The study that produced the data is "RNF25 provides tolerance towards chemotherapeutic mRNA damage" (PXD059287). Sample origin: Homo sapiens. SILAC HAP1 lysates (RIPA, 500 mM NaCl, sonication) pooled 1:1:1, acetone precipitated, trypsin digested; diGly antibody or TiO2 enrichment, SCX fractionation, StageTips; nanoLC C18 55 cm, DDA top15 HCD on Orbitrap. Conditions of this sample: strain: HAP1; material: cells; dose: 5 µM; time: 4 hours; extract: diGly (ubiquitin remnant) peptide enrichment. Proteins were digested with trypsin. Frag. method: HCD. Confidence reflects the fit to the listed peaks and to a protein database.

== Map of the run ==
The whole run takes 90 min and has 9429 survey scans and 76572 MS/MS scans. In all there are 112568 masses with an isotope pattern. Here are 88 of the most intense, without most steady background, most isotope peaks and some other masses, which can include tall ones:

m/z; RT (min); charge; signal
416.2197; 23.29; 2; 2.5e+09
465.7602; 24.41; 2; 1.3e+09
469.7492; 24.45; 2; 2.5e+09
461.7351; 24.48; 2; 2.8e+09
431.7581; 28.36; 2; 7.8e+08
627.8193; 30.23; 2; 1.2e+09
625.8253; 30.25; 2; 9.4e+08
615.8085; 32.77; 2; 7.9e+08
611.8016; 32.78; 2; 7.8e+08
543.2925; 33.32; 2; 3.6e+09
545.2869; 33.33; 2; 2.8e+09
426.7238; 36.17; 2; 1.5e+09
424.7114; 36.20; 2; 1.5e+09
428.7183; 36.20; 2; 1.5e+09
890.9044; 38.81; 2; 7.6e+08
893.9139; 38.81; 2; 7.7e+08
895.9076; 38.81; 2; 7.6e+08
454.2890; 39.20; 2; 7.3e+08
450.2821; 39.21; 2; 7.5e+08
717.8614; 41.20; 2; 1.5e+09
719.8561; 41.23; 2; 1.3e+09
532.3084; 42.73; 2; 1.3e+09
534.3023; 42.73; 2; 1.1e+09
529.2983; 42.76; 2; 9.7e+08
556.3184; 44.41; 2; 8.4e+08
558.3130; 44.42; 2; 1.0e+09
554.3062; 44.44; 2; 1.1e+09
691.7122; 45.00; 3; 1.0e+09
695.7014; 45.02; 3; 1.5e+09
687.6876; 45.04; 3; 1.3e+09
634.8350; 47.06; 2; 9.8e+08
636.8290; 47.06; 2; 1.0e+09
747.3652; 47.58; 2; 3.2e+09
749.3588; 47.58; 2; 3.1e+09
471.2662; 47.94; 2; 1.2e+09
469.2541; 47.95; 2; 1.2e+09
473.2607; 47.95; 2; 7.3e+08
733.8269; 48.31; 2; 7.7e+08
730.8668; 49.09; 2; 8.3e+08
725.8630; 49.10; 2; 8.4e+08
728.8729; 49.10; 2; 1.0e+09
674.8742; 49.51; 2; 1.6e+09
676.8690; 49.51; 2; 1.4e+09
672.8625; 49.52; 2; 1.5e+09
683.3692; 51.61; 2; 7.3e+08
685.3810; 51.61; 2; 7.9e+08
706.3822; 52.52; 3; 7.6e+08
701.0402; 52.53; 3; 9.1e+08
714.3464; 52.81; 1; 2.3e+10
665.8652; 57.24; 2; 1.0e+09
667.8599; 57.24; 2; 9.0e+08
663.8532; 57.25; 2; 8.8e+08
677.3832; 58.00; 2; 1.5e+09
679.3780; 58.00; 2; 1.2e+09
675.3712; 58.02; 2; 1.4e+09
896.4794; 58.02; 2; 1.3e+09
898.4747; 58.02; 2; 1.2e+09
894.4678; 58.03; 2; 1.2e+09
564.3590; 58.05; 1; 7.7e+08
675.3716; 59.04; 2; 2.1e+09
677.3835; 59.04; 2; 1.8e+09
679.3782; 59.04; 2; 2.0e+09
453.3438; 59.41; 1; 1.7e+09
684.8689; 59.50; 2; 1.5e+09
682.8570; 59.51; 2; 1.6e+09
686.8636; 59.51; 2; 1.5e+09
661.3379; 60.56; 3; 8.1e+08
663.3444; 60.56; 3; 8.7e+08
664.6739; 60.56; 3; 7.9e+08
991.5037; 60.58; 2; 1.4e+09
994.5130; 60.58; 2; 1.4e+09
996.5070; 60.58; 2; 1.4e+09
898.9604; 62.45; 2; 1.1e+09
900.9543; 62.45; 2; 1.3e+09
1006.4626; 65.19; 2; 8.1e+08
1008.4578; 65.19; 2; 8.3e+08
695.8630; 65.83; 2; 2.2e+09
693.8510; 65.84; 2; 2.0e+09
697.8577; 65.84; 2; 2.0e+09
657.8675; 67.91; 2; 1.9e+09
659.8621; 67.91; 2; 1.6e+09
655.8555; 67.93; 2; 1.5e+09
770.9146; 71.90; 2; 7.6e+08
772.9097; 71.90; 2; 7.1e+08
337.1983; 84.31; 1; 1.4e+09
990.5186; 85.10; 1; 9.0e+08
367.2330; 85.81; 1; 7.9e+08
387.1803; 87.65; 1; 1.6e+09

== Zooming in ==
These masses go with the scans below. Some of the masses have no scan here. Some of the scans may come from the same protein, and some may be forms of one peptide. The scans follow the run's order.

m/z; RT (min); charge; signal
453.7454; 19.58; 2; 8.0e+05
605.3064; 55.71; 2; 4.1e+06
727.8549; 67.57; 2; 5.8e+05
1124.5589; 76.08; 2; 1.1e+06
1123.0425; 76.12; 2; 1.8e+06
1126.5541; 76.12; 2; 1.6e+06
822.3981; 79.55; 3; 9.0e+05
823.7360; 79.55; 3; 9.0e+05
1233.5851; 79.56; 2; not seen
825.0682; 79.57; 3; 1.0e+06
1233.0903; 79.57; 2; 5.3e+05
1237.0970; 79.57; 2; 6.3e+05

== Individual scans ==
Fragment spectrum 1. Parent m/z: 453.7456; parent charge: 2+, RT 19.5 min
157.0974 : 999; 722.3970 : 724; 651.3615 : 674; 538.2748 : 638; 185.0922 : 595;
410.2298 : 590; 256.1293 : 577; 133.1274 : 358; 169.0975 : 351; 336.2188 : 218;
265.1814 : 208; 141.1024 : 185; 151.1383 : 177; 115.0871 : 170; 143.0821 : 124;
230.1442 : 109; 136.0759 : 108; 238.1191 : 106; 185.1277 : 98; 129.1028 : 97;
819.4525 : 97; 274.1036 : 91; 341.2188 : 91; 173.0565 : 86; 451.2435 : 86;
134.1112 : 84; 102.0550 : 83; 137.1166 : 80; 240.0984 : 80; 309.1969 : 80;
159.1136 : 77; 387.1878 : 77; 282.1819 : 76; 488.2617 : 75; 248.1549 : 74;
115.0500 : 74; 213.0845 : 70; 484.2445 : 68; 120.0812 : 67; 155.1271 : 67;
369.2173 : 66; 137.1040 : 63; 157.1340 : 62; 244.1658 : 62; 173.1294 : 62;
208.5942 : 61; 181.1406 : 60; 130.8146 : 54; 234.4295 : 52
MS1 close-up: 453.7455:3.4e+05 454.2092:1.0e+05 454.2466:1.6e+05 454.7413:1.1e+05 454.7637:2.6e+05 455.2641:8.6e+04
Assignment: SPALSDANK[+4.0251], secure
Fragment annotation:
157.0974 : 999 [a2+]; 722.3970 : 724 [y7+]; 651.3615 : 674 [y6+]; 538.2748 : 638 [y5+]; 185.0922 : 595 [b2+];
410.2298 : 590 [y8++]; 256.1293 : 577 [b3+]; 133.1274 : 358 [y1-H2O+]; 169.0975 : 351 [int. PA]; 336.2188 : 218 [y3+];
265.1814 : 208 [y2+]; 141.1024 : 185 [int. PA-CO]; 151.1383 : 177 [y1+]; 115.0871 : 170 [none]; 143.0821 : 124 [none];
230.1442 : 109 [none]; 136.0759 : 108 [none]; 238.1191 : 106 [b3-H2O+]; 185.1277 : 98 [int. AL]; 129.1028 : 97 [none];
819.4525 : 97 [y8+]; 274.1036 : 91 [int. SDA]; 341.2188 : 91 [a4+]; 173.0565 : 86 [none]; 451.2435 : 86 [y4+];
134.1112 : 84 [y1-NH3+]; 102.0550 : 83 [none]; 137.1166 : 80 [none]; 240.0984 : 80 [none]; 309.1969 : 80 [none];
159.1136 : 77 [none]; 387.1878 : 77 [int. ALSD]; 282.1819 : 76 [int. PAL]; 488.2617 : 75 [none]; 248.1549 : 74 [y2-NH3+];
115.0500 : 74 [none]; 213.0845 : 70 [none]; 484.2445 : 68 [int. PALSD]; 120.0812 : 67 [none]; 155.1271 : 67 [none];
369.2173 : 66 [b4+]; 137.1040 : 63 [none]; 157.1340 : 62 [int. AL-CO]; 244.1658 : 62 [none]; 173.1294 : 62 [none];
208.5942 : 61 [none]; 181.1406 : 60 [none]; 130.8146 : 54 [none]; 234.4295 : 52 [none]

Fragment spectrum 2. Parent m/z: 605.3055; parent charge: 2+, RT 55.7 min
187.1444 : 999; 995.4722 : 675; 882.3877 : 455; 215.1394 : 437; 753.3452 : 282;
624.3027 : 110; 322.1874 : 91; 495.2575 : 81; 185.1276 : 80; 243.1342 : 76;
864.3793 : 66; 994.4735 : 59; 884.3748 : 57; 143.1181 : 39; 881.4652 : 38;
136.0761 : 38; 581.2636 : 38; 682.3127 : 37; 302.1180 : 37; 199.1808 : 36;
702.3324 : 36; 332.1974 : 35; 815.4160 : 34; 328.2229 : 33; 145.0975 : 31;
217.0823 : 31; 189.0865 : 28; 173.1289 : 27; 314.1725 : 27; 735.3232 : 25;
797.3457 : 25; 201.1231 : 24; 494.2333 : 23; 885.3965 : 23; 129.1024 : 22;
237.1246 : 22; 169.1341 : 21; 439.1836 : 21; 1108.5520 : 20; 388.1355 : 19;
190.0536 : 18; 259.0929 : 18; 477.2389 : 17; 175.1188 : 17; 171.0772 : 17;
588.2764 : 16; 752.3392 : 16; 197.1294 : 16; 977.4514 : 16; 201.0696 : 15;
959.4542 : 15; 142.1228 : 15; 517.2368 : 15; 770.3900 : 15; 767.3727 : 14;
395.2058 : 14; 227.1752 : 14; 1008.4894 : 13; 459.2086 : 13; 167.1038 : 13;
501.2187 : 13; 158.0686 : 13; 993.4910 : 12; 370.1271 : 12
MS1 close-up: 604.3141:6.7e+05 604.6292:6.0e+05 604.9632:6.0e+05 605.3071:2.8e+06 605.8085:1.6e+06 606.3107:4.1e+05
Assignment: TLLEEEYFR[+10.0083], secure
Fragment annotation:
187.1444 : 999 [a2+]; 995.4722 : 675 [y7+]; 882.3877 : 455 [y6+]; 215.1394 : 437 [b2+]; 753.3452 : 282 [y5+];
624.3027 : 110 [y4+]; 322.1874 : 91 [none]; 495.2575 : 81 [y3+]; 185.1276 : 80 [y1+]; 243.1342 : 76 [int. LE];
864.3793 : 66 [y6-H2O+]; 994.4735 : 59 [none]; 884.3748 : 57 [none]; 143.1181 : 39 [none]; 881.4652 : 38 [none];
136.0761 : 38 [Y immonium]; 581.2636 : 38 [none]; 682.3127 : 37 [none]; 302.1180 : 37 [none]; 199.1808 : 36 [int. LL-CO];
702.3324 : 36 [none]; 332.1974 : 35 [y2+]; 815.4160 : 34 [none]; 328.2229 : 33 [b3+]; 145.0975 : 31 [none];
217.0823 : 31 [none]; 189.0865 : 28 [none]; 173.1289 : 27 [none]; 314.1725 : 27 [none]; 735.3232 : 25 [none];
797.3457 : 25 [none]; 201.1231 : 24 [none]; 494.2333 : 23 [none]; 885.3965 : 23 [none]; 129.1024 : 22 [none];
237.1246 : 22 [none]; 169.1341 : 21 [none]; 439.1836 : 21 [none]; 1108.5520 : 20 [y8+]; 388.1355 : 19 [int. EEE];
190.0536 : 18 [none]; 259.0929 : 18 [int. EE]; 477.2389 : 17 [none]; 175.1188 : 17 [none]; 171.0772 : 17 [none];
588.2764 : 16 [none]; 752.3392 : 16 [none]; 197.1294 : 16 [b2-H2O+]; 977.4514 : 16 [none]; 201.0696 : 15 [none];
959.4542 : 15 [none]; 142.1228 : 15 [none]; 517.2368 : 15 [none]; 770.3900 : 15 [none]; 767.3727 : 14 [none];
395.2058 : 14 [none]; 227.1752 : 14 [int. LL]; 1008.4894 : 13 [none]; 459.2086 : 13 [none]; 167.1038 : 13 [none];
501.2187 : 13 [int. LEEE]; 158.0686 : 13 [none]; 993.4910 : 12 [none]; 370.1271 : 12 [int. EEE-H2O]

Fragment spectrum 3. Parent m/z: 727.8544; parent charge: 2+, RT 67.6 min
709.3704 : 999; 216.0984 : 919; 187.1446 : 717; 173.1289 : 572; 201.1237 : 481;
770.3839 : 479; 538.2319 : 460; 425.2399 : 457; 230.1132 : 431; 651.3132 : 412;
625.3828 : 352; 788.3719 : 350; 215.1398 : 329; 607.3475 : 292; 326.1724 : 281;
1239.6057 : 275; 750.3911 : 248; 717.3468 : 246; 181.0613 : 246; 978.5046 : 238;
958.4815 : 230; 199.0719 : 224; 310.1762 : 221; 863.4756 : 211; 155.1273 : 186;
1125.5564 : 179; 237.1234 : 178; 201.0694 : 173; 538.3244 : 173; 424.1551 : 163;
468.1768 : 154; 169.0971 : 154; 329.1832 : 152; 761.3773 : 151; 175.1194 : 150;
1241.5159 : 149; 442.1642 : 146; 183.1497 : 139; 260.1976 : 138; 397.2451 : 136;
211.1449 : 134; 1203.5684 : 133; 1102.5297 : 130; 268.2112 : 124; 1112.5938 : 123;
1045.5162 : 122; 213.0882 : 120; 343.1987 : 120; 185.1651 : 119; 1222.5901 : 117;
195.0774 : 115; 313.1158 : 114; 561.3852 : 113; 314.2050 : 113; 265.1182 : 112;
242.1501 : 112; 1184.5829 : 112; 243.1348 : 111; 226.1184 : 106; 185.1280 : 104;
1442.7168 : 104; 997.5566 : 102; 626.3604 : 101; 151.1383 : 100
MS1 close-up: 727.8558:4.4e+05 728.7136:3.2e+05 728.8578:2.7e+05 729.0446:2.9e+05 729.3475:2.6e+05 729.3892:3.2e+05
Assignment: SQNFDLVIC[+125.0477]YK, probable
Fragment annotation:
709.3704 : 999 [none]; 216.0984 : 919 [b2+]; 187.1446 : 717 [none]; 173.1289 : 572 [none]; 201.1237 : 481 [none];
770.3839 : 479 [none]; 538.2319 : 460 [y3+]; 425.2399 : 457 [none]; 230.1132 : 431 [none]; 651.3132 : 412 [y4+];
625.3828 : 352 [none]; 788.3719 : 350 [none]; 215.1398 : 329 [none]; 607.3475 : 292 [none]; 326.1724 : 281 [none];
1239.6057 : 275 [y9+]; 750.3911 : 248 [y5+]; 717.3468 : 246 [none]; 181.0613 : 246 [none]; 978.5046 : 238 [y7+];
958.4815 : 230 [none]; 199.0719 : 224 [b2-NH3+]; 310.1762 : 221 [y2+]; 863.4756 : 211 [y6+]; 155.1273 : 186 [none];
1125.5564 : 179 [y8+]; 237.1234 : 178 [none]; 201.0694 : 173 [none]; 538.3244 : 173 [none]; 424.1551 : 163 [none];
468.1768 : 154 [none]; 169.0971 : 154 [none]; 329.1832 : 152 [none]; 761.3773 : 151 [none]; 175.1194 : 150 [none];
1241.5159 : 149 [none]; 442.1642 : 146 [none]; 183.1497 : 139 [none]; 260.1976 : 138 [none]; 397.2451 : 136 [none];
211.1449 : 134 [none]; 1203.5684 : 133 [none]; 1102.5297 : 130 [none]; 268.2112 : 124 [none]; 1112.5938 : 123 [none];
1045.5162 : 122 [none]; 213.0882 : 120 [none]; 343.1987 : 120 [none]; 185.1651 : 119 [none]; 1222.5901 : 117 [y9-NH3+];
195.0774 : 115 [none]; 313.1158 : 114 [b3-NH3+]; 561.3852 : 113 [none]; 314.2050 : 113 [none]; 265.1182 : 112 [none];
242.1501 : 112 [none]; 1184.5829 : 112 [none]; 243.1348 : 111 [none]; 226.1184 : 106 [none]; 185.1280 : 104 [none];
1442.7168 : 104 [none]; 997.5566 : 102 [none]; 626.3604 : 101 [none]; 151.1383 : 100 [none]

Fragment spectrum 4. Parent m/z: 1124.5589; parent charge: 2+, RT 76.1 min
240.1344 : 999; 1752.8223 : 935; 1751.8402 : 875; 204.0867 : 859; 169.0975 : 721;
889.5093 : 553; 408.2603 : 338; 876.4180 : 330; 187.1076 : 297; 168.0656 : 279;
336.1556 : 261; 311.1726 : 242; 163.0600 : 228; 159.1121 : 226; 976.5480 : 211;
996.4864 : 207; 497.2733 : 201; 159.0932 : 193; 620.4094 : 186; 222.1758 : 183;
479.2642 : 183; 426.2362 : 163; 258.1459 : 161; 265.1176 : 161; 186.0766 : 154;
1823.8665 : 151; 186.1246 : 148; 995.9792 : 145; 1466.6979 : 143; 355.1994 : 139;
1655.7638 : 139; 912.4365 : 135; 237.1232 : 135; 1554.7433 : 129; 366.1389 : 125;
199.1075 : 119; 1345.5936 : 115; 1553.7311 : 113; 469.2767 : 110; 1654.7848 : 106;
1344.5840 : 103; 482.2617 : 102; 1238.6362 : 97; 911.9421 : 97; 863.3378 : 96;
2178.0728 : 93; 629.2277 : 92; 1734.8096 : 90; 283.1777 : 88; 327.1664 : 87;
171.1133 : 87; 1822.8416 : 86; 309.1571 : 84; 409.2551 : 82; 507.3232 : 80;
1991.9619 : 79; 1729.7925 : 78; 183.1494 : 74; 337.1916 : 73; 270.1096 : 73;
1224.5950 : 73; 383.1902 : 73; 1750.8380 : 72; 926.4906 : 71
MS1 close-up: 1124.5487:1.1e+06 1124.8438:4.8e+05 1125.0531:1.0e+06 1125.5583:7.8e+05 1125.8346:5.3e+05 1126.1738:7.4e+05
Assignment: SVAPAAPTSC[+125.0477]DFSPGDLVWAK[+4.0251], probable
Fragment annotation:
240.1344 : 999 [b3-H2O+]; 1752.8223 : 935 [none]; 1751.8402 : 875 [y15+]; 204.0867 : 859 [none]; 169.0975 : 721 [b2-H2O+];
889.5093 : 553 [y8+]; 408.2603 : 338 [y3+]; 876.4180 : 330 [y15++]; 187.1076 : 297 [b2+]; 168.0656 : 279 [none];
336.1556 : 261 [none]; 311.1726 : 242 [int. APAA]; 163.0600 : 228 [none]; 159.1121 : 226 [a2+]; 976.5480 : 211 [y9+];
996.4864 : 207 [y18++ isotope]; 497.2733 : 201 [b6+]; 159.0932 : 193 [W immonium]; 620.4094 : 186 [y5+]; 222.1758 : 183 [y2+];
479.2642 : 183 [b6-H2O+]; 426.2362 : 163 [b5+]; 258.1459 : 161 [b3+]; 265.1176 : 161 [none]; 186.0766 : 154 [none];
1823.8665 : 151 [none]; 186.1246 : 148 [none]; 995.9792 : 145 [y18++]; 1466.6979 : 143 [y12+]; 355.1994 : 139 [b4+];
1655.7638 : 139 [none]; 912.4365 : 135 [y16++ isotope]; 237.1232 : 135 [none]; 1554.7433 : 129 [y13+ isotope]; 366.1389 : 125 [none];
199.1075 : 119 [int. PT]; 1345.5936 : 115 [none]; 1553.7311 : 113 [y13+]; 469.2767 : 110 [a6+]; 1654.7848 : 106 [y14+];
1344.5840 : 103 [none]; 482.2617 : 102 [int. PGDLV]; 1238.6362 : 97 [y11+]; 911.9421 : 97 [y16++]; 863.3378 : 96 [none];
2178.0728 : 93 [none]; 629.2277 : 92 [int. PTSC[+125.0477]D]; 1734.8096 : 90 [y15-NH3+]; 283.1777 : 88 [none]; 327.1664 : 87 [none];
171.1133 : 87 [int. VA]; 1822.8416 : 86 [y16+]; 309.1571 : 84 [none]; 409.2551 : 82 [none]; 507.3232 : 80 [y4+];
1991.9619 : 79 [none]; 1729.7925 : 78 [none]; 183.1494 : 74 [none]; 337.1916 : 73 [b4-H2O+]; 270.1096 : 73 [int. PGD];
1224.5950 : 73 [none]; 383.1902 : 73 [none]; 1750.8380 : 72 [none]; 926.4906 : 71 [none]

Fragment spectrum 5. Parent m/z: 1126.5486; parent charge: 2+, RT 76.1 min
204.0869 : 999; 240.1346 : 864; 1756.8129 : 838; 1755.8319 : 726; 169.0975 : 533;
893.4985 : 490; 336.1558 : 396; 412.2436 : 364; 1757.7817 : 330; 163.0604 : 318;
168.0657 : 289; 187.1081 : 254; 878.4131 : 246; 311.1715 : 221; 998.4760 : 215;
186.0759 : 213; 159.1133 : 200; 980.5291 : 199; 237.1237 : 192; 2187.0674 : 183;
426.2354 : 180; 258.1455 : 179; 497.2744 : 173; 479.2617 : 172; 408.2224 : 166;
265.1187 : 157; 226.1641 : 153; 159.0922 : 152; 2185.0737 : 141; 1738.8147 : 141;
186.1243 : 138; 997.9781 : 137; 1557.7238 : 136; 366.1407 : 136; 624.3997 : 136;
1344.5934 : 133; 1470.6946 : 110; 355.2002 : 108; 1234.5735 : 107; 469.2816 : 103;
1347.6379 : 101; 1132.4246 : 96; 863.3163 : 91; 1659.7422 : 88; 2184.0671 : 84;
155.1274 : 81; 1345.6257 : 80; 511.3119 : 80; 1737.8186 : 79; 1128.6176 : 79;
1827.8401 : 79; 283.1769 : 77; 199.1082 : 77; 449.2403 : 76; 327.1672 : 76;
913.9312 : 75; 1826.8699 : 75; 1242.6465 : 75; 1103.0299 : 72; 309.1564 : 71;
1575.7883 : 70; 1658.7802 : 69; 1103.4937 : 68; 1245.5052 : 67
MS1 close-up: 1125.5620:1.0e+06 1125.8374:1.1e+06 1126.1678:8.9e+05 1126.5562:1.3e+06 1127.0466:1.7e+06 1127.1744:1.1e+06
Relative to scan 4, this peptide measures about 3.98 Da heavier. Shared peaks include that scan's b2+, b3+, b4+, b5+ and b6+. Moved by the same mass: that scan's y3+ to 412.2436, y4+ to 511.3119, y5+ to 624.3997, y8+ to 893.4985, y9+ to 980.5291.
Assignment: SVAPAAPTSC[+125.0477]DFSPGDLVWAK[+8.0142], probable
Fragment annotation:
204.0869 : 999 [none]; 240.1346 : 864 [b3-H2O+]; 1756.8129 : 838 [none]; 1755.8319 : 726 [y15+]; 169.0975 : 533 [b2-H2O+];
893.4985 : 490 [y8+]; 336.1558 : 396 [none]; 412.2436 : 364 [y3+]; 1757.7817 : 330 [none]; 163.0604 : 318 [none];
168.0657 : 289 [none]; 187.1081 : 254 [b2+]; 878.4131 : 246 [y15++]; 311.1715 : 221 [int. APAA]; 998.4760 : 215 [y18++ isotope];
186.0759 : 213 [none]; 159.1133 : 200 [a2+]; 980.5291 : 199 [y9+]; 237.1237 : 192 [none]; 2187.0674 : 183 [none];
426.2354 : 180 [b5+]; 258.1455 : 179 [b3+]; 497.2744 : 173 [b6+]; 479.2617 : 172 [b6-H2O+]; 408.2224 : 166 [b5-H2O+];
265.1187 : 157 [none]; 226.1641 : 153 [y2+]; 159.0922 : 152 [W immonium]; 2185.0737 : 141 [none]; 1738.8147 : 141 [y15-NH3+];
186.1243 : 138 [none]; 997.9781 : 137 [y18++]; 1557.7238 : 136 [y13+]; 366.1407 : 136 [none]; 624.3997 : 136 [y5+];
1344.5934 : 133 [none]; 1470.6946 : 110 [y12+]; 355.2002 : 108 [b4+]; 1234.5735 : 107 [none]; 469.2816 : 103 [a6+];
1347.6379 : 101 [none]; 1132.4246 : 96 [none]; 863.3163 : 91 [none]; 1659.7422 : 88 [none]; 2184.0671 : 84 [none];
155.1274 : 81 [y1+]; 1345.6257 : 80 [none]; 511.3119 : 80 [y4+]; 1737.8186 : 79 [y15-H2O+]; 1128.6176 : 79 [none];
1827.8401 : 79 [none]; 283.1769 : 77 [none]; 199.1082 : 77 [int. PT]; 449.2403 : 76 [none]; 327.1672 : 76 [none];
913.9312 : 75 [y16++]; 1826.8699 : 75 [y16+]; 1242.6465 : 75 [y11+]; 1103.0299 : 72 [none]; 309.1564 : 71 [none];
1575.7883 : 70 [none]; 1658.7802 : 69 [y14+]; 1103.4937 : 68 [none]; 1245.5052 : 67 [none]

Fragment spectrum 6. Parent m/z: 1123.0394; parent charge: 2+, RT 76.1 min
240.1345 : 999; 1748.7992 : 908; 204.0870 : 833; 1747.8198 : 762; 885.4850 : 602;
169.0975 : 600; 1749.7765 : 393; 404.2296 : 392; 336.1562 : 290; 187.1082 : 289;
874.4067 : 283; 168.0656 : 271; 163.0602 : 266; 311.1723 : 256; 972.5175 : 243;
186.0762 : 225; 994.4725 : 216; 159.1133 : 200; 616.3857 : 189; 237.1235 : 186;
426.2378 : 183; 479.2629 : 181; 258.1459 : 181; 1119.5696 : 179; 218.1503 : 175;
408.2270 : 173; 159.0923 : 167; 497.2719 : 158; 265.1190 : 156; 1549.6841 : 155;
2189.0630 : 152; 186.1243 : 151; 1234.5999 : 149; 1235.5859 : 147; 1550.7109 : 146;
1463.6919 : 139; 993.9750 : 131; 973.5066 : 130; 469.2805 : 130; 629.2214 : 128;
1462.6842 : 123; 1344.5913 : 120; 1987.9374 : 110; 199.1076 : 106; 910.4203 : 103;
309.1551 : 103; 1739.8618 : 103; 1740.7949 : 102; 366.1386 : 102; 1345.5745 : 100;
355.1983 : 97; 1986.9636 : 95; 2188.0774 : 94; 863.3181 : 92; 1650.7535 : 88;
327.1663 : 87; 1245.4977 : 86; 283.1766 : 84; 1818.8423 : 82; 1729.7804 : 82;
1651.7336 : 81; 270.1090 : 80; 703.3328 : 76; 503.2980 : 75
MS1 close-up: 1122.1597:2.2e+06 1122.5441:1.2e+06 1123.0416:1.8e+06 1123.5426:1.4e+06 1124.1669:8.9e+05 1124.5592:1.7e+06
Assignment: SVAPAAPTSC[+125.0477]DFSPGDLVWAK isolated at M+1, probable
Fragment annotation:
240.1345 : 999 [b3-H2O+]; 1748.7992 : 908 [none]; 204.0870 : 833 [none]; 1747.8198 : 762 [y15+]; 885.4850 : 602 [y8+];
169.0975 : 600 [b2-H2O+]; 1749.7765 : 393 [none]; 404.2296 : 392 [y3+]; 336.1562 : 290 [none]; 187.1082 : 289 [b2+];
874.4067 : 283 [y15++]; 168.0656 : 271 [none]; 163.0602 : 266 [none]; 311.1723 : 256 [int. APAA]; 972.5175 : 243 [y9+];
186.0762 : 225 [none]; 994.4725 : 216 [y18++ isotope]; 159.1133 : 200 [a2+]; 616.3857 : 189 [y5+]; 237.1235 : 186 [none];
426.2378 : 183 [b5+]; 479.2629 : 181 [b6-H2O+]; 258.1459 : 181 [b3+]; 1119.5696 : 179 [none]; 218.1503 : 175 [y2+];
408.2270 : 173 [b5-H2O+]; 159.0923 : 167 [W immonium]; 497.2719 : 158 [b6+]; 265.1190 : 156 [none]; 1549.6841 : 155 [y13+];
2189.0630 : 152 [none]; 186.1243 : 151 [none]; 1234.5999 : 149 [y11+]; 1235.5859 : 147 [none]; 1550.7109 : 146 [none];
1463.6919 : 139 [y12+ isotope]; 993.9750 : 131 [y18++]; 973.5066 : 130 [none]; 469.2805 : 130 [a6+]; 629.2214 : 128 [int. PTSC[+125.0477]D];
1462.6842 : 123 [y12+]; 1344.5913 : 120 [none]; 1987.9374 : 110 [none]; 199.1076 : 106 [int. PT]; 910.4203 : 103 [none];
309.1551 : 103 [none]; 1739.8618 : 103 [none]; 1740.7949 : 102 [none]; 366.1386 : 102 [none]; 1345.5745 : 100 [none];
355.1983 : 97 [b4+]; 1986.9636 : 95 [none]; 2188.0774 : 94 [none]; 863.3181 : 92 [none]; 1650.7535 : 88 [y14+];
327.1663 : 87 [none]; 1245.4977 : 86 [none]; 283.1766 : 84 [none]; 1818.8423 : 82 [y16+]; 1729.7804 : 82 [y15-H2O+];
1651.7336 : 81 [none]; 270.1090 : 80 [int. PGD]; 703.3328 : 76 [none]; 503.2980 : 75 [y4+]

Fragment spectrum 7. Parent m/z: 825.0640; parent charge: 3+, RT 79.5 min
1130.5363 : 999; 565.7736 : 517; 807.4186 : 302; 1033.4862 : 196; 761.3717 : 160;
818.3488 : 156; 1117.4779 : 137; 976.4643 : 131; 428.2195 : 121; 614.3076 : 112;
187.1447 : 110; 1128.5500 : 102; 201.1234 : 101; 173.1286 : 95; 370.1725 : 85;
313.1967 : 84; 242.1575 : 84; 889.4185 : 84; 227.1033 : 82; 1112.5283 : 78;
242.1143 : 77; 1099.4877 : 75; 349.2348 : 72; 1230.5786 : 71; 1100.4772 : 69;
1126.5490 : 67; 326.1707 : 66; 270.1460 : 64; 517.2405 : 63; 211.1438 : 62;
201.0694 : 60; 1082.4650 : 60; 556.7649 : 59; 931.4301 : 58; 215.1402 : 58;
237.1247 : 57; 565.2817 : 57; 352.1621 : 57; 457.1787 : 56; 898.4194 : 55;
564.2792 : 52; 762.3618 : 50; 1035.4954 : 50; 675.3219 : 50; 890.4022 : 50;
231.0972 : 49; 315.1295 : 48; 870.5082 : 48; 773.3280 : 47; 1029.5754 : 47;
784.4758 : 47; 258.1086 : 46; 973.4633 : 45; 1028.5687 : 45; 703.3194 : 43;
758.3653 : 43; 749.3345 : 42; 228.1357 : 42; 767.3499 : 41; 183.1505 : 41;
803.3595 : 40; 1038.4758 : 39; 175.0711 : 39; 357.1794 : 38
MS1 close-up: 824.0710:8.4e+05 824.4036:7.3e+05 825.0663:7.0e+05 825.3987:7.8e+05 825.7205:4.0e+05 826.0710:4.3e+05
Assignment: SSLSC[+125.0477]SLQEGLIPGSQFWDASK[+8.0142], probable
Fragment annotation:
1130.5363 : 999 [y10+]; 565.7736 : 517 [y10++]; 807.4186 : 302 [none]; 1033.4862 : 196 [y9+]; 761.3717 : 160 [y6+];
818.3488 : 156 [none]; 1117.4779 : 137 [b10+]; 976.4643 : 131 [y8+]; 428.2195 : 121 [y4+]; 614.3076 : 112 [y5+];
187.1447 : 110 [none]; 1128.5500 : 102 [none]; 201.1234 : 101 [int. SL]; 173.1286 : 95 [int. SL-CO]; 370.1725 : 85 [int. PGSQ];
313.1967 : 84 [y3+]; 242.1575 : 84 [y2+]; 889.4185 : 84 [y7+]; 227.1033 : 82 [none]; 1112.5283 : 78 [y10-H2O+];
242.1143 : 77 [int. PGS]; 1099.4877 : 75 [b10-H2O+]; 349.2348 : 72 [none]; 1230.5786 : 71 [b11+]; 1100.4772 : 69 [b10-NH3+];
1126.5490 : 67 [none]; 326.1707 : 66 [none]; 270.1460 : 64 [b3-H2O+]; 517.2405 : 63 [y9++]; 211.1438 : 62 [int. IP];
201.0694 : 60 [none]; 1082.4650 : 60 [none]; 556.7649 : 59 [y10-H2O++]; 931.4301 : 58 [b8+]; 215.1402 : 58 [none];
237.1247 : 57 [none]; 565.2817 : 57 [none]; 352.1621 : 57 [none]; 457.1787 : 56 [none]; 898.4194 : 55 [none];
564.2792 : 52 [none]; 762.3618 : 50 [none]; 1035.4954 : 50 [none]; 675.3219 : 50 [none]; 890.4022 : 50 [none];
231.0972 : 49 [none]; 315.1295 : 48 [int. QEG]; 870.5082 : 48 [none]; 773.3280 : 47 [none]; 1029.5754 : 47 [none];
784.4758 : 47 [none]; 258.1086 : 46 [int. QE]; 973.4633 : 45 [none]; 1028.5687 : 45 [none]; 703.3194 : 43 [int. PGSQFW];
758.3653 : 43 [none]; 749.3345 : 42 [none]; 228.1357 : 42 [none]; 767.3499 : 41 [none]; 183.1505 : 41 [int. IP-CO];
803.3595 : 40 [b7+]; 1038.4758 : 39 [none]; 175.0711 : 39 [b2+]; 357.1794 : 38 [b4-H2O+]

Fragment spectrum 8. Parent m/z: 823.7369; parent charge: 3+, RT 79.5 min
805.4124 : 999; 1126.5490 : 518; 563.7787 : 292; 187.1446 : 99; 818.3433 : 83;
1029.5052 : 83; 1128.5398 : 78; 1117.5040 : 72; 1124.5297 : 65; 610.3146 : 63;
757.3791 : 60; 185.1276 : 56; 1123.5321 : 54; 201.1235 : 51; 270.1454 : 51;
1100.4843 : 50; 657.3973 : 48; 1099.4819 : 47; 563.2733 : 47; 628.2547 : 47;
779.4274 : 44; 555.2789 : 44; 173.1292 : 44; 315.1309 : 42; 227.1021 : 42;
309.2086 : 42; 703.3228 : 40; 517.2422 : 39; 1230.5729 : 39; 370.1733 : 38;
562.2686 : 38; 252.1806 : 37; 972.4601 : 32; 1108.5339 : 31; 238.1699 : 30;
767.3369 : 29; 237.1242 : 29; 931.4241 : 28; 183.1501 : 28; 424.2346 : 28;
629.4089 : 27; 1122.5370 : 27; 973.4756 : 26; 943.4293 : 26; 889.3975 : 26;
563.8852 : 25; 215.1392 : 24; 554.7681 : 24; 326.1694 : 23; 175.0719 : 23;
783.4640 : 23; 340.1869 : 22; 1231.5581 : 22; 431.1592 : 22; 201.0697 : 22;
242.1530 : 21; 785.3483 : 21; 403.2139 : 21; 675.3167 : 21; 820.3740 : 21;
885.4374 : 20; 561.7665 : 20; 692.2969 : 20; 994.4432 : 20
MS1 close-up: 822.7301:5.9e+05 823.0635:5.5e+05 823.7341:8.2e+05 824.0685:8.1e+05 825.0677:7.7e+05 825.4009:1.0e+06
Compared with scan 7, this peptide measures about 3.98 Da lighter. The peaks in common include that scan's b2+, b8+ and b11+. Moved by the same mass: that scan's y2+ to 238.1699, y3+ to 309.2086, y4+ to 424.2346, y5+ to 610.3146, y6+ to 757.3791.
Assignment: SSLSC[+125.0477]SLQEGLIPGSQFWDASK[+4.0251], probable
Fragment annotation:
805.4124 : 999 [none]; 1126.5490 : 518 [y10+]; 563.7787 : 292 [y10++]; 187.1446 : 99 [none]; 818.3433 : 83 [none];
1029.5052 : 83 [y9+]; 1128.5398 : 78 [none]; 1117.5040 : 72 [b10+]; 1124.5297 : 65 [none]; 610.3146 : 63 [y5+];
757.3791 : 60 [y6+]; 185.1276 : 56 [none]; 1123.5321 : 54 [none]; 201.1235 : 51 [none]; 270.1454 : 51 [b3-H2O+];
1100.4843 : 50 [b10-H2O+ isotope]; 657.3973 : 48 [none]; 1099.4819 : 47 [b10-H2O+]; 563.2733 : 47 [none]; 628.2547 : 47 [none];
779.4274 : 44 [none]; 555.2789 : 44 [none]; 173.1292 : 44 [none]; 315.1309 : 42 [int. QEG]; 227.1021 : 42 [none];
309.2086 : 42 [y3+]; 703.3228 : 40 [int. PGSQFW]; 517.2422 : 39 [int. PGSQF]; 1230.5729 : 39 [b11+]; 370.1733 : 38 [int. PGSQ];
562.2686 : 38 [none]; 252.1806 : 37 [none]; 972.4601 : 32 [y8+]; 1108.5339 : 31 [y10-H2O+]; 238.1699 : 30 [y2+];
767.3369 : 29 [none]; 237.1242 : 29 [none]; 931.4241 : 28 [b8+]; 183.1501 : 28 [none]; 424.2346 : 28 [y4+];
629.4089 : 27 [none]; 1122.5370 : 27 [none]; 973.4756 : 26 [none]; 943.4293 : 26 [none]; 889.3975 : 26 [none];
563.8852 : 25 [none]; 215.1392 : 24 [none]; 554.7681 : 24 [y10-H2O++]; 326.1694 : 23 [none]; 175.0719 : 23 [b2+];
783.4640 : 23 [none]; 340.1869 : 22 [none]; 1231.5581 : 22 [none]; 431.1592 : 22 [none]; 201.0697 : 22 [none];
242.1530 : 21 [none]; 785.3483 : 21 [b7-H2O+]; 403.2139 : 21 [none]; 675.3167 : 21 [none]; 820.3740 : 21 [none];
885.4374 : 20 [y7+]; 561.7665 : 20 [none]; 692.2969 : 20 [none]; 994.4432 : 20 [none]

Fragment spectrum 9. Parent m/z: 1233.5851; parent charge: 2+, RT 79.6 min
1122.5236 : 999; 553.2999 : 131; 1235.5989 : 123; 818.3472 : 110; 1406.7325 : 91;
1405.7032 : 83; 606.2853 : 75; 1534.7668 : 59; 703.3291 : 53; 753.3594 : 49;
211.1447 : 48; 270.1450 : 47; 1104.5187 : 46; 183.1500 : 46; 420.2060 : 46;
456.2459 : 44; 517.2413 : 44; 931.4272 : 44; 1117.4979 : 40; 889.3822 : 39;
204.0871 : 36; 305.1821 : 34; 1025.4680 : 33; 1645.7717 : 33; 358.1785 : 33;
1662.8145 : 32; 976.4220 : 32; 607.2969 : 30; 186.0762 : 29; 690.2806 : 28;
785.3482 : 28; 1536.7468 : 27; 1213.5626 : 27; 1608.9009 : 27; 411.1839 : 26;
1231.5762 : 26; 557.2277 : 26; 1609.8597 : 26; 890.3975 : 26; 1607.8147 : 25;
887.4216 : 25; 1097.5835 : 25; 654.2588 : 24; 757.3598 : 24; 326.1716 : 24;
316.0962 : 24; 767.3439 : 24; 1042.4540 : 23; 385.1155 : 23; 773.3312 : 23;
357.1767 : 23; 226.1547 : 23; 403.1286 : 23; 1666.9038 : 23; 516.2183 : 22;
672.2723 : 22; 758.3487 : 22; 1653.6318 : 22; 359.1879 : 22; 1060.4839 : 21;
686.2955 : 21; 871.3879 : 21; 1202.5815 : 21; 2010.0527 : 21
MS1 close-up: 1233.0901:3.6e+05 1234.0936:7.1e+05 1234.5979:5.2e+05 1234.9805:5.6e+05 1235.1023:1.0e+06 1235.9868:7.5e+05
Assignment: SSLSC[+125.0477]SLQEGLIPGSQFWDASK isolated at M+1, probable
Fragment annotation:
1122.5236 : 999 [y10+]; 553.2999 : 131 [none]; 1235.5989 : 123 [y11+]; 818.3472 : 110 [none]; 1406.7325 : 91 [none];
1405.7032 : 83 [y13+]; 606.2853 : 75 [y5+]; 1534.7668 : 59 [y14+]; 703.3291 : 53 [none]; 753.3594 : 49 [y6+];
211.1447 : 48 [int. IP]; 270.1450 : 47 [b3-H2O+]; 1104.5187 : 46 [y10-H2O+]; 183.1500 : 46 [int. IP-CO]; 420.2060 : 46 [y4+];
456.2459 : 44 [none]; 517.2413 : 44 [int. PGSQF]; 931.4272 : 44 [b8+]; 1117.4979 : 40 [b10+]; 889.3822 : 39 [none];
204.0871 : 36 [none]; 305.1821 : 34 [y3+]; 1025.4680 : 33 [y9+]; 1645.7717 : 33 [y15-NH3+]; 358.1785 : 33 [none];
1662.8145 : 32 [y15+]; 976.4220 : 32 [none]; 607.2969 : 30 [none]; 186.0762 : 29 [none]; 690.2806 : 28 [b6+];
785.3482 : 28 [b7-H2O+]; 1536.7468 : 27 [none]; 1213.5626 : 27 [b11-NH3+]; 1608.9009 : 27 [none]; 411.1839 : 26 [none];
1231.5762 : 26 [none]; 557.2277 : 26 [none]; 1609.8597 : 26 [none]; 890.3975 : 26 [none]; 1607.8147 : 25 [none];
887.4216 : 25 [none]; 1097.5835 : 25 [none]; 654.2588 : 24 [none]; 757.3598 : 24 [none]; 326.1716 : 24 [none];
316.0962 : 24 [int. SC[+125.0477]]; 767.3439 : 24 [none]; 1042.4540 : 23 [b9-H2O+]; 385.1155 : 23 [int. SC[+125.0477]S-H2O]; 773.3312 : 23 [none];
357.1767 : 23 [b4-H2O+]; 226.1547 : 23 [none]; 403.1286 : 23 [int. SC[+125.0477]S]; 1666.9038 : 23 [none]; 516.2183 : 22 [none];
672.2723 : 22 [b6-H2O+]; 758.3487 : 22 [none]; 1653.6318 : 22 [none]; 359.1879 : 22 [none]; 1060.4839 : 21 [none];
686.2955 : 21 [none]; 871.3879 : 21 [none]; 1202.5815 : 21 [none]; 2010.0527 : 21 [none]

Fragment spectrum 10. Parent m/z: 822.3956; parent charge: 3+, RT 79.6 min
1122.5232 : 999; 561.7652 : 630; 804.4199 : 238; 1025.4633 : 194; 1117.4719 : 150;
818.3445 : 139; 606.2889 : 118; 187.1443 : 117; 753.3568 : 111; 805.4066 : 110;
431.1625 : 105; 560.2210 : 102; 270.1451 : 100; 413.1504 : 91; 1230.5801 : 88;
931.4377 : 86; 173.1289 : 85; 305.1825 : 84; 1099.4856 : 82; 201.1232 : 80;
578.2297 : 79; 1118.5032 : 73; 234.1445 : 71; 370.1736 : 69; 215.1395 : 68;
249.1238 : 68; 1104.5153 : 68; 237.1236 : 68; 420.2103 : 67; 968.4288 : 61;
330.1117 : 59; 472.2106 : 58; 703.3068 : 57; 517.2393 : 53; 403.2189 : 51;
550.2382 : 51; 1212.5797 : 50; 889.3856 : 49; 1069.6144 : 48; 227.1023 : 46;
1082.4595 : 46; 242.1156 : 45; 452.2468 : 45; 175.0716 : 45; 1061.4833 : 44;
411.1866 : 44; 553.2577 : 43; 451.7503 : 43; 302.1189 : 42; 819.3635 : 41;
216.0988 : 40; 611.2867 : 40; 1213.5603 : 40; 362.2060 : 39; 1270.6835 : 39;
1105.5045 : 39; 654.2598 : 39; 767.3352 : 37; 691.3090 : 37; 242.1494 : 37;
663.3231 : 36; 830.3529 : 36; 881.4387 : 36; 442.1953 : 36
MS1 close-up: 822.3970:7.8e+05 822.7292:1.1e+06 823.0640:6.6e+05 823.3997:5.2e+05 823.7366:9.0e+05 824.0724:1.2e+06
Compared with scan 8, this peptide measures about 4.02 Da lighter. The peaks in common include scan 8's b2+ and b11+. Moved by the same mass: that scan's y2+ to 234.1445, y3+ to 305.1825, y4+ to 420.2103, y5+ to 606.2889, y6+ to 753.3568.
Assignment: SSLSC[+125.0477]SLQEGLIPGSQFWDASK, probable
Fragment annotation:
1122.5232 : 999 [y10+]; 561.7652 : 630 [y10++]; 804.4199 : 238 [none]; 1025.4633 : 194 [y9+]; 1117.4719 : 150 [none];
818.3445 : 139 [none]; 606.2889 : 118 [y5+]; 187.1443 : 117 [none]; 753.3568 : 111 [y6+]; 805.4066 : 110 [none];
431.1625 : 105 [none]; 560.2210 : 102 [none]; 270.1451 : 100 [b3-H2O+]; 413.1504 : 91 [none]; 1230.5801 : 88 [b11+];
931.4377 : 86 [none]; 173.1289 : 85 [int. SL-CO]; 305.1825 : 84 [y3+]; 1099.4856 : 82 [b10-H2O+]; 201.1232 : 80 [int. SL];
578.2297 : 79 [none]; 1118.5032 : 73 [none]; 234.1445 : 71 [y2+]; 370.1736 : 69 [int. PGSQ]; 215.1395 : 68 [none];
249.1238 : 68 [none]; 1104.5153 : 68 [y10-H2O+]; 237.1236 : 68 [none]; 420.2103 : 67 [y4+]; 968.4288 : 61 [none];
330.1117 : 59 [none]; 472.2106 : 58 [none]; 703.3068 : 57 [none]; 517.2393 : 53 [int. PGSQF]; 403.2189 : 51 [none];
550.2382 : 51 [none]; 1212.5797 : 50 [none]; 889.3856 : 49 [none]; 1069.6144 : 48 [none]; 227.1023 : 46 [none];
1082.4595 : 46 [none]; 242.1156 : 45 [int. PGS]; 452.2468 : 45 [none]; 175.0716 : 45 [b2+]; 1061.4833 : 44 [none];
411.1866 : 44 [none]; 553.2577 : 43 [y10-NH3++]; 451.7503 : 43 [none]; 302.1189 : 42 [none]; 819.3635 : 41 [none];
216.0988 : 40 [int. SQ]; 611.2867 : 40 [none]; 1213.5603 : 40 [none]; 362.2060 : 39 [none]; 1270.6835 : 39 [none];
1105.5045 : 39 [y10-NH3+]; 654.2598 : 39 [none]; 767.3352 : 37 [none]; 691.3090 : 37 [none]; 242.1494 : 37 [int. LQ];
663.3231 : 36 [none]; 830.3529 : 36 [none]; 881.4387 : 36 [none]; 442.1953 : 36 [none]

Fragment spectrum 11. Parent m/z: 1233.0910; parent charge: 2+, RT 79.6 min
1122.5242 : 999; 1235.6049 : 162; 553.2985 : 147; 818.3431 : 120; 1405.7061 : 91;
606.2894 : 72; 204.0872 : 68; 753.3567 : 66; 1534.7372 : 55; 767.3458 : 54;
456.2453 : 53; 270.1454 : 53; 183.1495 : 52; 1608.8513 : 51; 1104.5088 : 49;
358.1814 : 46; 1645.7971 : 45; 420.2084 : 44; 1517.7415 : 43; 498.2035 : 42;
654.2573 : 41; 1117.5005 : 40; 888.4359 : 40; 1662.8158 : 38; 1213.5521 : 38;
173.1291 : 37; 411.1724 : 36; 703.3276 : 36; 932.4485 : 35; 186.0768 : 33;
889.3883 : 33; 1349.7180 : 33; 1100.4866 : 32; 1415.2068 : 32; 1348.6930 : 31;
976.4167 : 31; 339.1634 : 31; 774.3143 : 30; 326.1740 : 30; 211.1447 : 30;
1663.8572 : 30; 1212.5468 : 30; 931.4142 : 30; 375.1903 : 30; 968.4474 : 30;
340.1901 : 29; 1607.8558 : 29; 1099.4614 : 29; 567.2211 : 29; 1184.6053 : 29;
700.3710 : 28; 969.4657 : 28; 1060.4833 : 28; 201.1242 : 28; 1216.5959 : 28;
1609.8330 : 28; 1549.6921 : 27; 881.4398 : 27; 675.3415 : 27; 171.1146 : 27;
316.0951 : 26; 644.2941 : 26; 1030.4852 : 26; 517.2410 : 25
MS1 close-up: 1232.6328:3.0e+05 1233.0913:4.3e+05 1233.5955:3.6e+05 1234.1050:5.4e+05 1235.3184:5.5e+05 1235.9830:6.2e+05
Same neutral mass as scan 10, at another charge and at about the same time. Shared peaks include scan 10's y4+, y5+, y6+ and y10+.
Assignment: SSLSC[+125.0477]SLQEGLIPGSQFWDASK, probable
Fragment annotation:
1122.5242 : 999 [y10+]; 1235.6049 : 162 [y11+]; 553.2985 : 147 [none]; 818.3431 : 120 [none]; 1405.7061 : 91 [y13+];
606.2894 : 72 [y5+]; 204.0872 : 68 [none]; 753.3567 : 66 [y6+]; 1534.7372 : 55 [y14+]; 767.3458 : 54 [none];
456.2453 : 53 [none]; 270.1454 : 53 [b3-H2O+]; 183.1495 : 52 [int. IP-CO]; 1608.8513 : 51 [none]; 1104.5088 : 49 [y10-H2O+];
358.1814 : 46 [none]; 1645.7971 : 45 [y15-NH3+]; 420.2084 : 44 [y4+]; 1517.7415 : 43 [y14-NH3+]; 498.2035 : 42 [none];
654.2573 : 41 [none]; 1117.5005 : 40 [none]; 888.4359 : 40 [none]; 1662.8158 : 38 [y15+]; 1213.5521 : 38 [b11-NH3+];
173.1291 : 37 [int. SL-CO]; 411.1724 : 36 [none]; 703.3276 : 36 [none]; 932.4485 : 35 [none]; 186.0768 : 33 [none];
889.3883 : 33 [none]; 1349.7180 : 33 [none]; 1100.4866 : 32 [none]; 1415.2068 : 32 [none]; 1348.6930 : 31 [y12+];
976.4167 : 31 [none]; 339.1634 : 31 [none]; 774.3143 : 30 [none]; 326.1740 : 30 [none]; 211.1447 : 30 [int. IP];
1663.8572 : 30 [none]; 1212.5468 : 30 [b11-H2O+]; 931.4142 : 30 [b8+]; 375.1903 : 30 [b4+]; 968.4474 : 30 [y8+];
340.1901 : 29 [none]; 1607.8558 : 29 [none]; 1099.4614 : 29 [b10-H2O+]; 567.2211 : 29 [none]; 1184.6053 : 29 [none];
700.3710 : 28 [none]; 969.4657 : 28 [none]; 1060.4833 : 28 [none]; 201.1242 : 28 [int. SL]; 1216.5959 : 28 [none];
1609.8330 : 28 [none]; 1549.6921 : 27 [none]; 881.4398 : 27 [none]; 675.3415 : 27 [none]; 171.1146 : 27 [int. GL];
316.0951 : 26 [int. SC[+125.0477]]; 644.2941 : 26 [none]; 1030.4852 : 26 [none]; 517.2410 : 25 [int. PGSQF]

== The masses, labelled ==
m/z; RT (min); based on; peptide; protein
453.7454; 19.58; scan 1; SPALSDANK[+4.0251]; MSH6
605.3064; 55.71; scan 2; TLLEEEYFR[+10.0083]; MSH6
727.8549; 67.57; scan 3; SQNFDLVIC[+125.0477]YK; MSH6
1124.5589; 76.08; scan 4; SVAPAAPTSC[+125.0477]DFSPGDLVWAK[+4.0251]; MSH6
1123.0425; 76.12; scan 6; SVAPAAPTSC[+125.0477]DFSPGDLVWAK isolated at M+1; MSH6
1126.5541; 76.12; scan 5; SVAPAAPTSC[+125.0477]DFSPGDLVWAK[+8.0142]; MSH6
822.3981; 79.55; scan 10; SSLSC[+125.0477]SLQEGLIPGSQFWDASK; MSH6
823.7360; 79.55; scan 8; SSLSC[+125.0477]SLQEGLIPGSQFWDASK[+4.0251]; MSH6
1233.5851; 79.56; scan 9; SSLSC[+125.0477]SLQEGLIPGSQFWDASK isolated at M+1; MSH6
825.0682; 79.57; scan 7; SSLSC[+125.0477]SLQEGLIPGSQFWDASK[+8.0142]; MSH6
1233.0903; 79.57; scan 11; SSLSC[+125.0477]SLQEGLIPGSQFWDASK; MSH6
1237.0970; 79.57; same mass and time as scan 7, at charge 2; SSLSC[+125.0477]SLQEGLIPGSQFWDASK[+8.0142]; MSH6

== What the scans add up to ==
- Scans 1, 2, 3, 4, 5, 6, 7, 8, 9, 10 and 11: 5 peptides of DNA mismatch repair protein Msh6 (MSH6, P52701). These scans cover residues 14-22, 79-99, 418-428, 611-632 and 636-644 of its 1360 residues.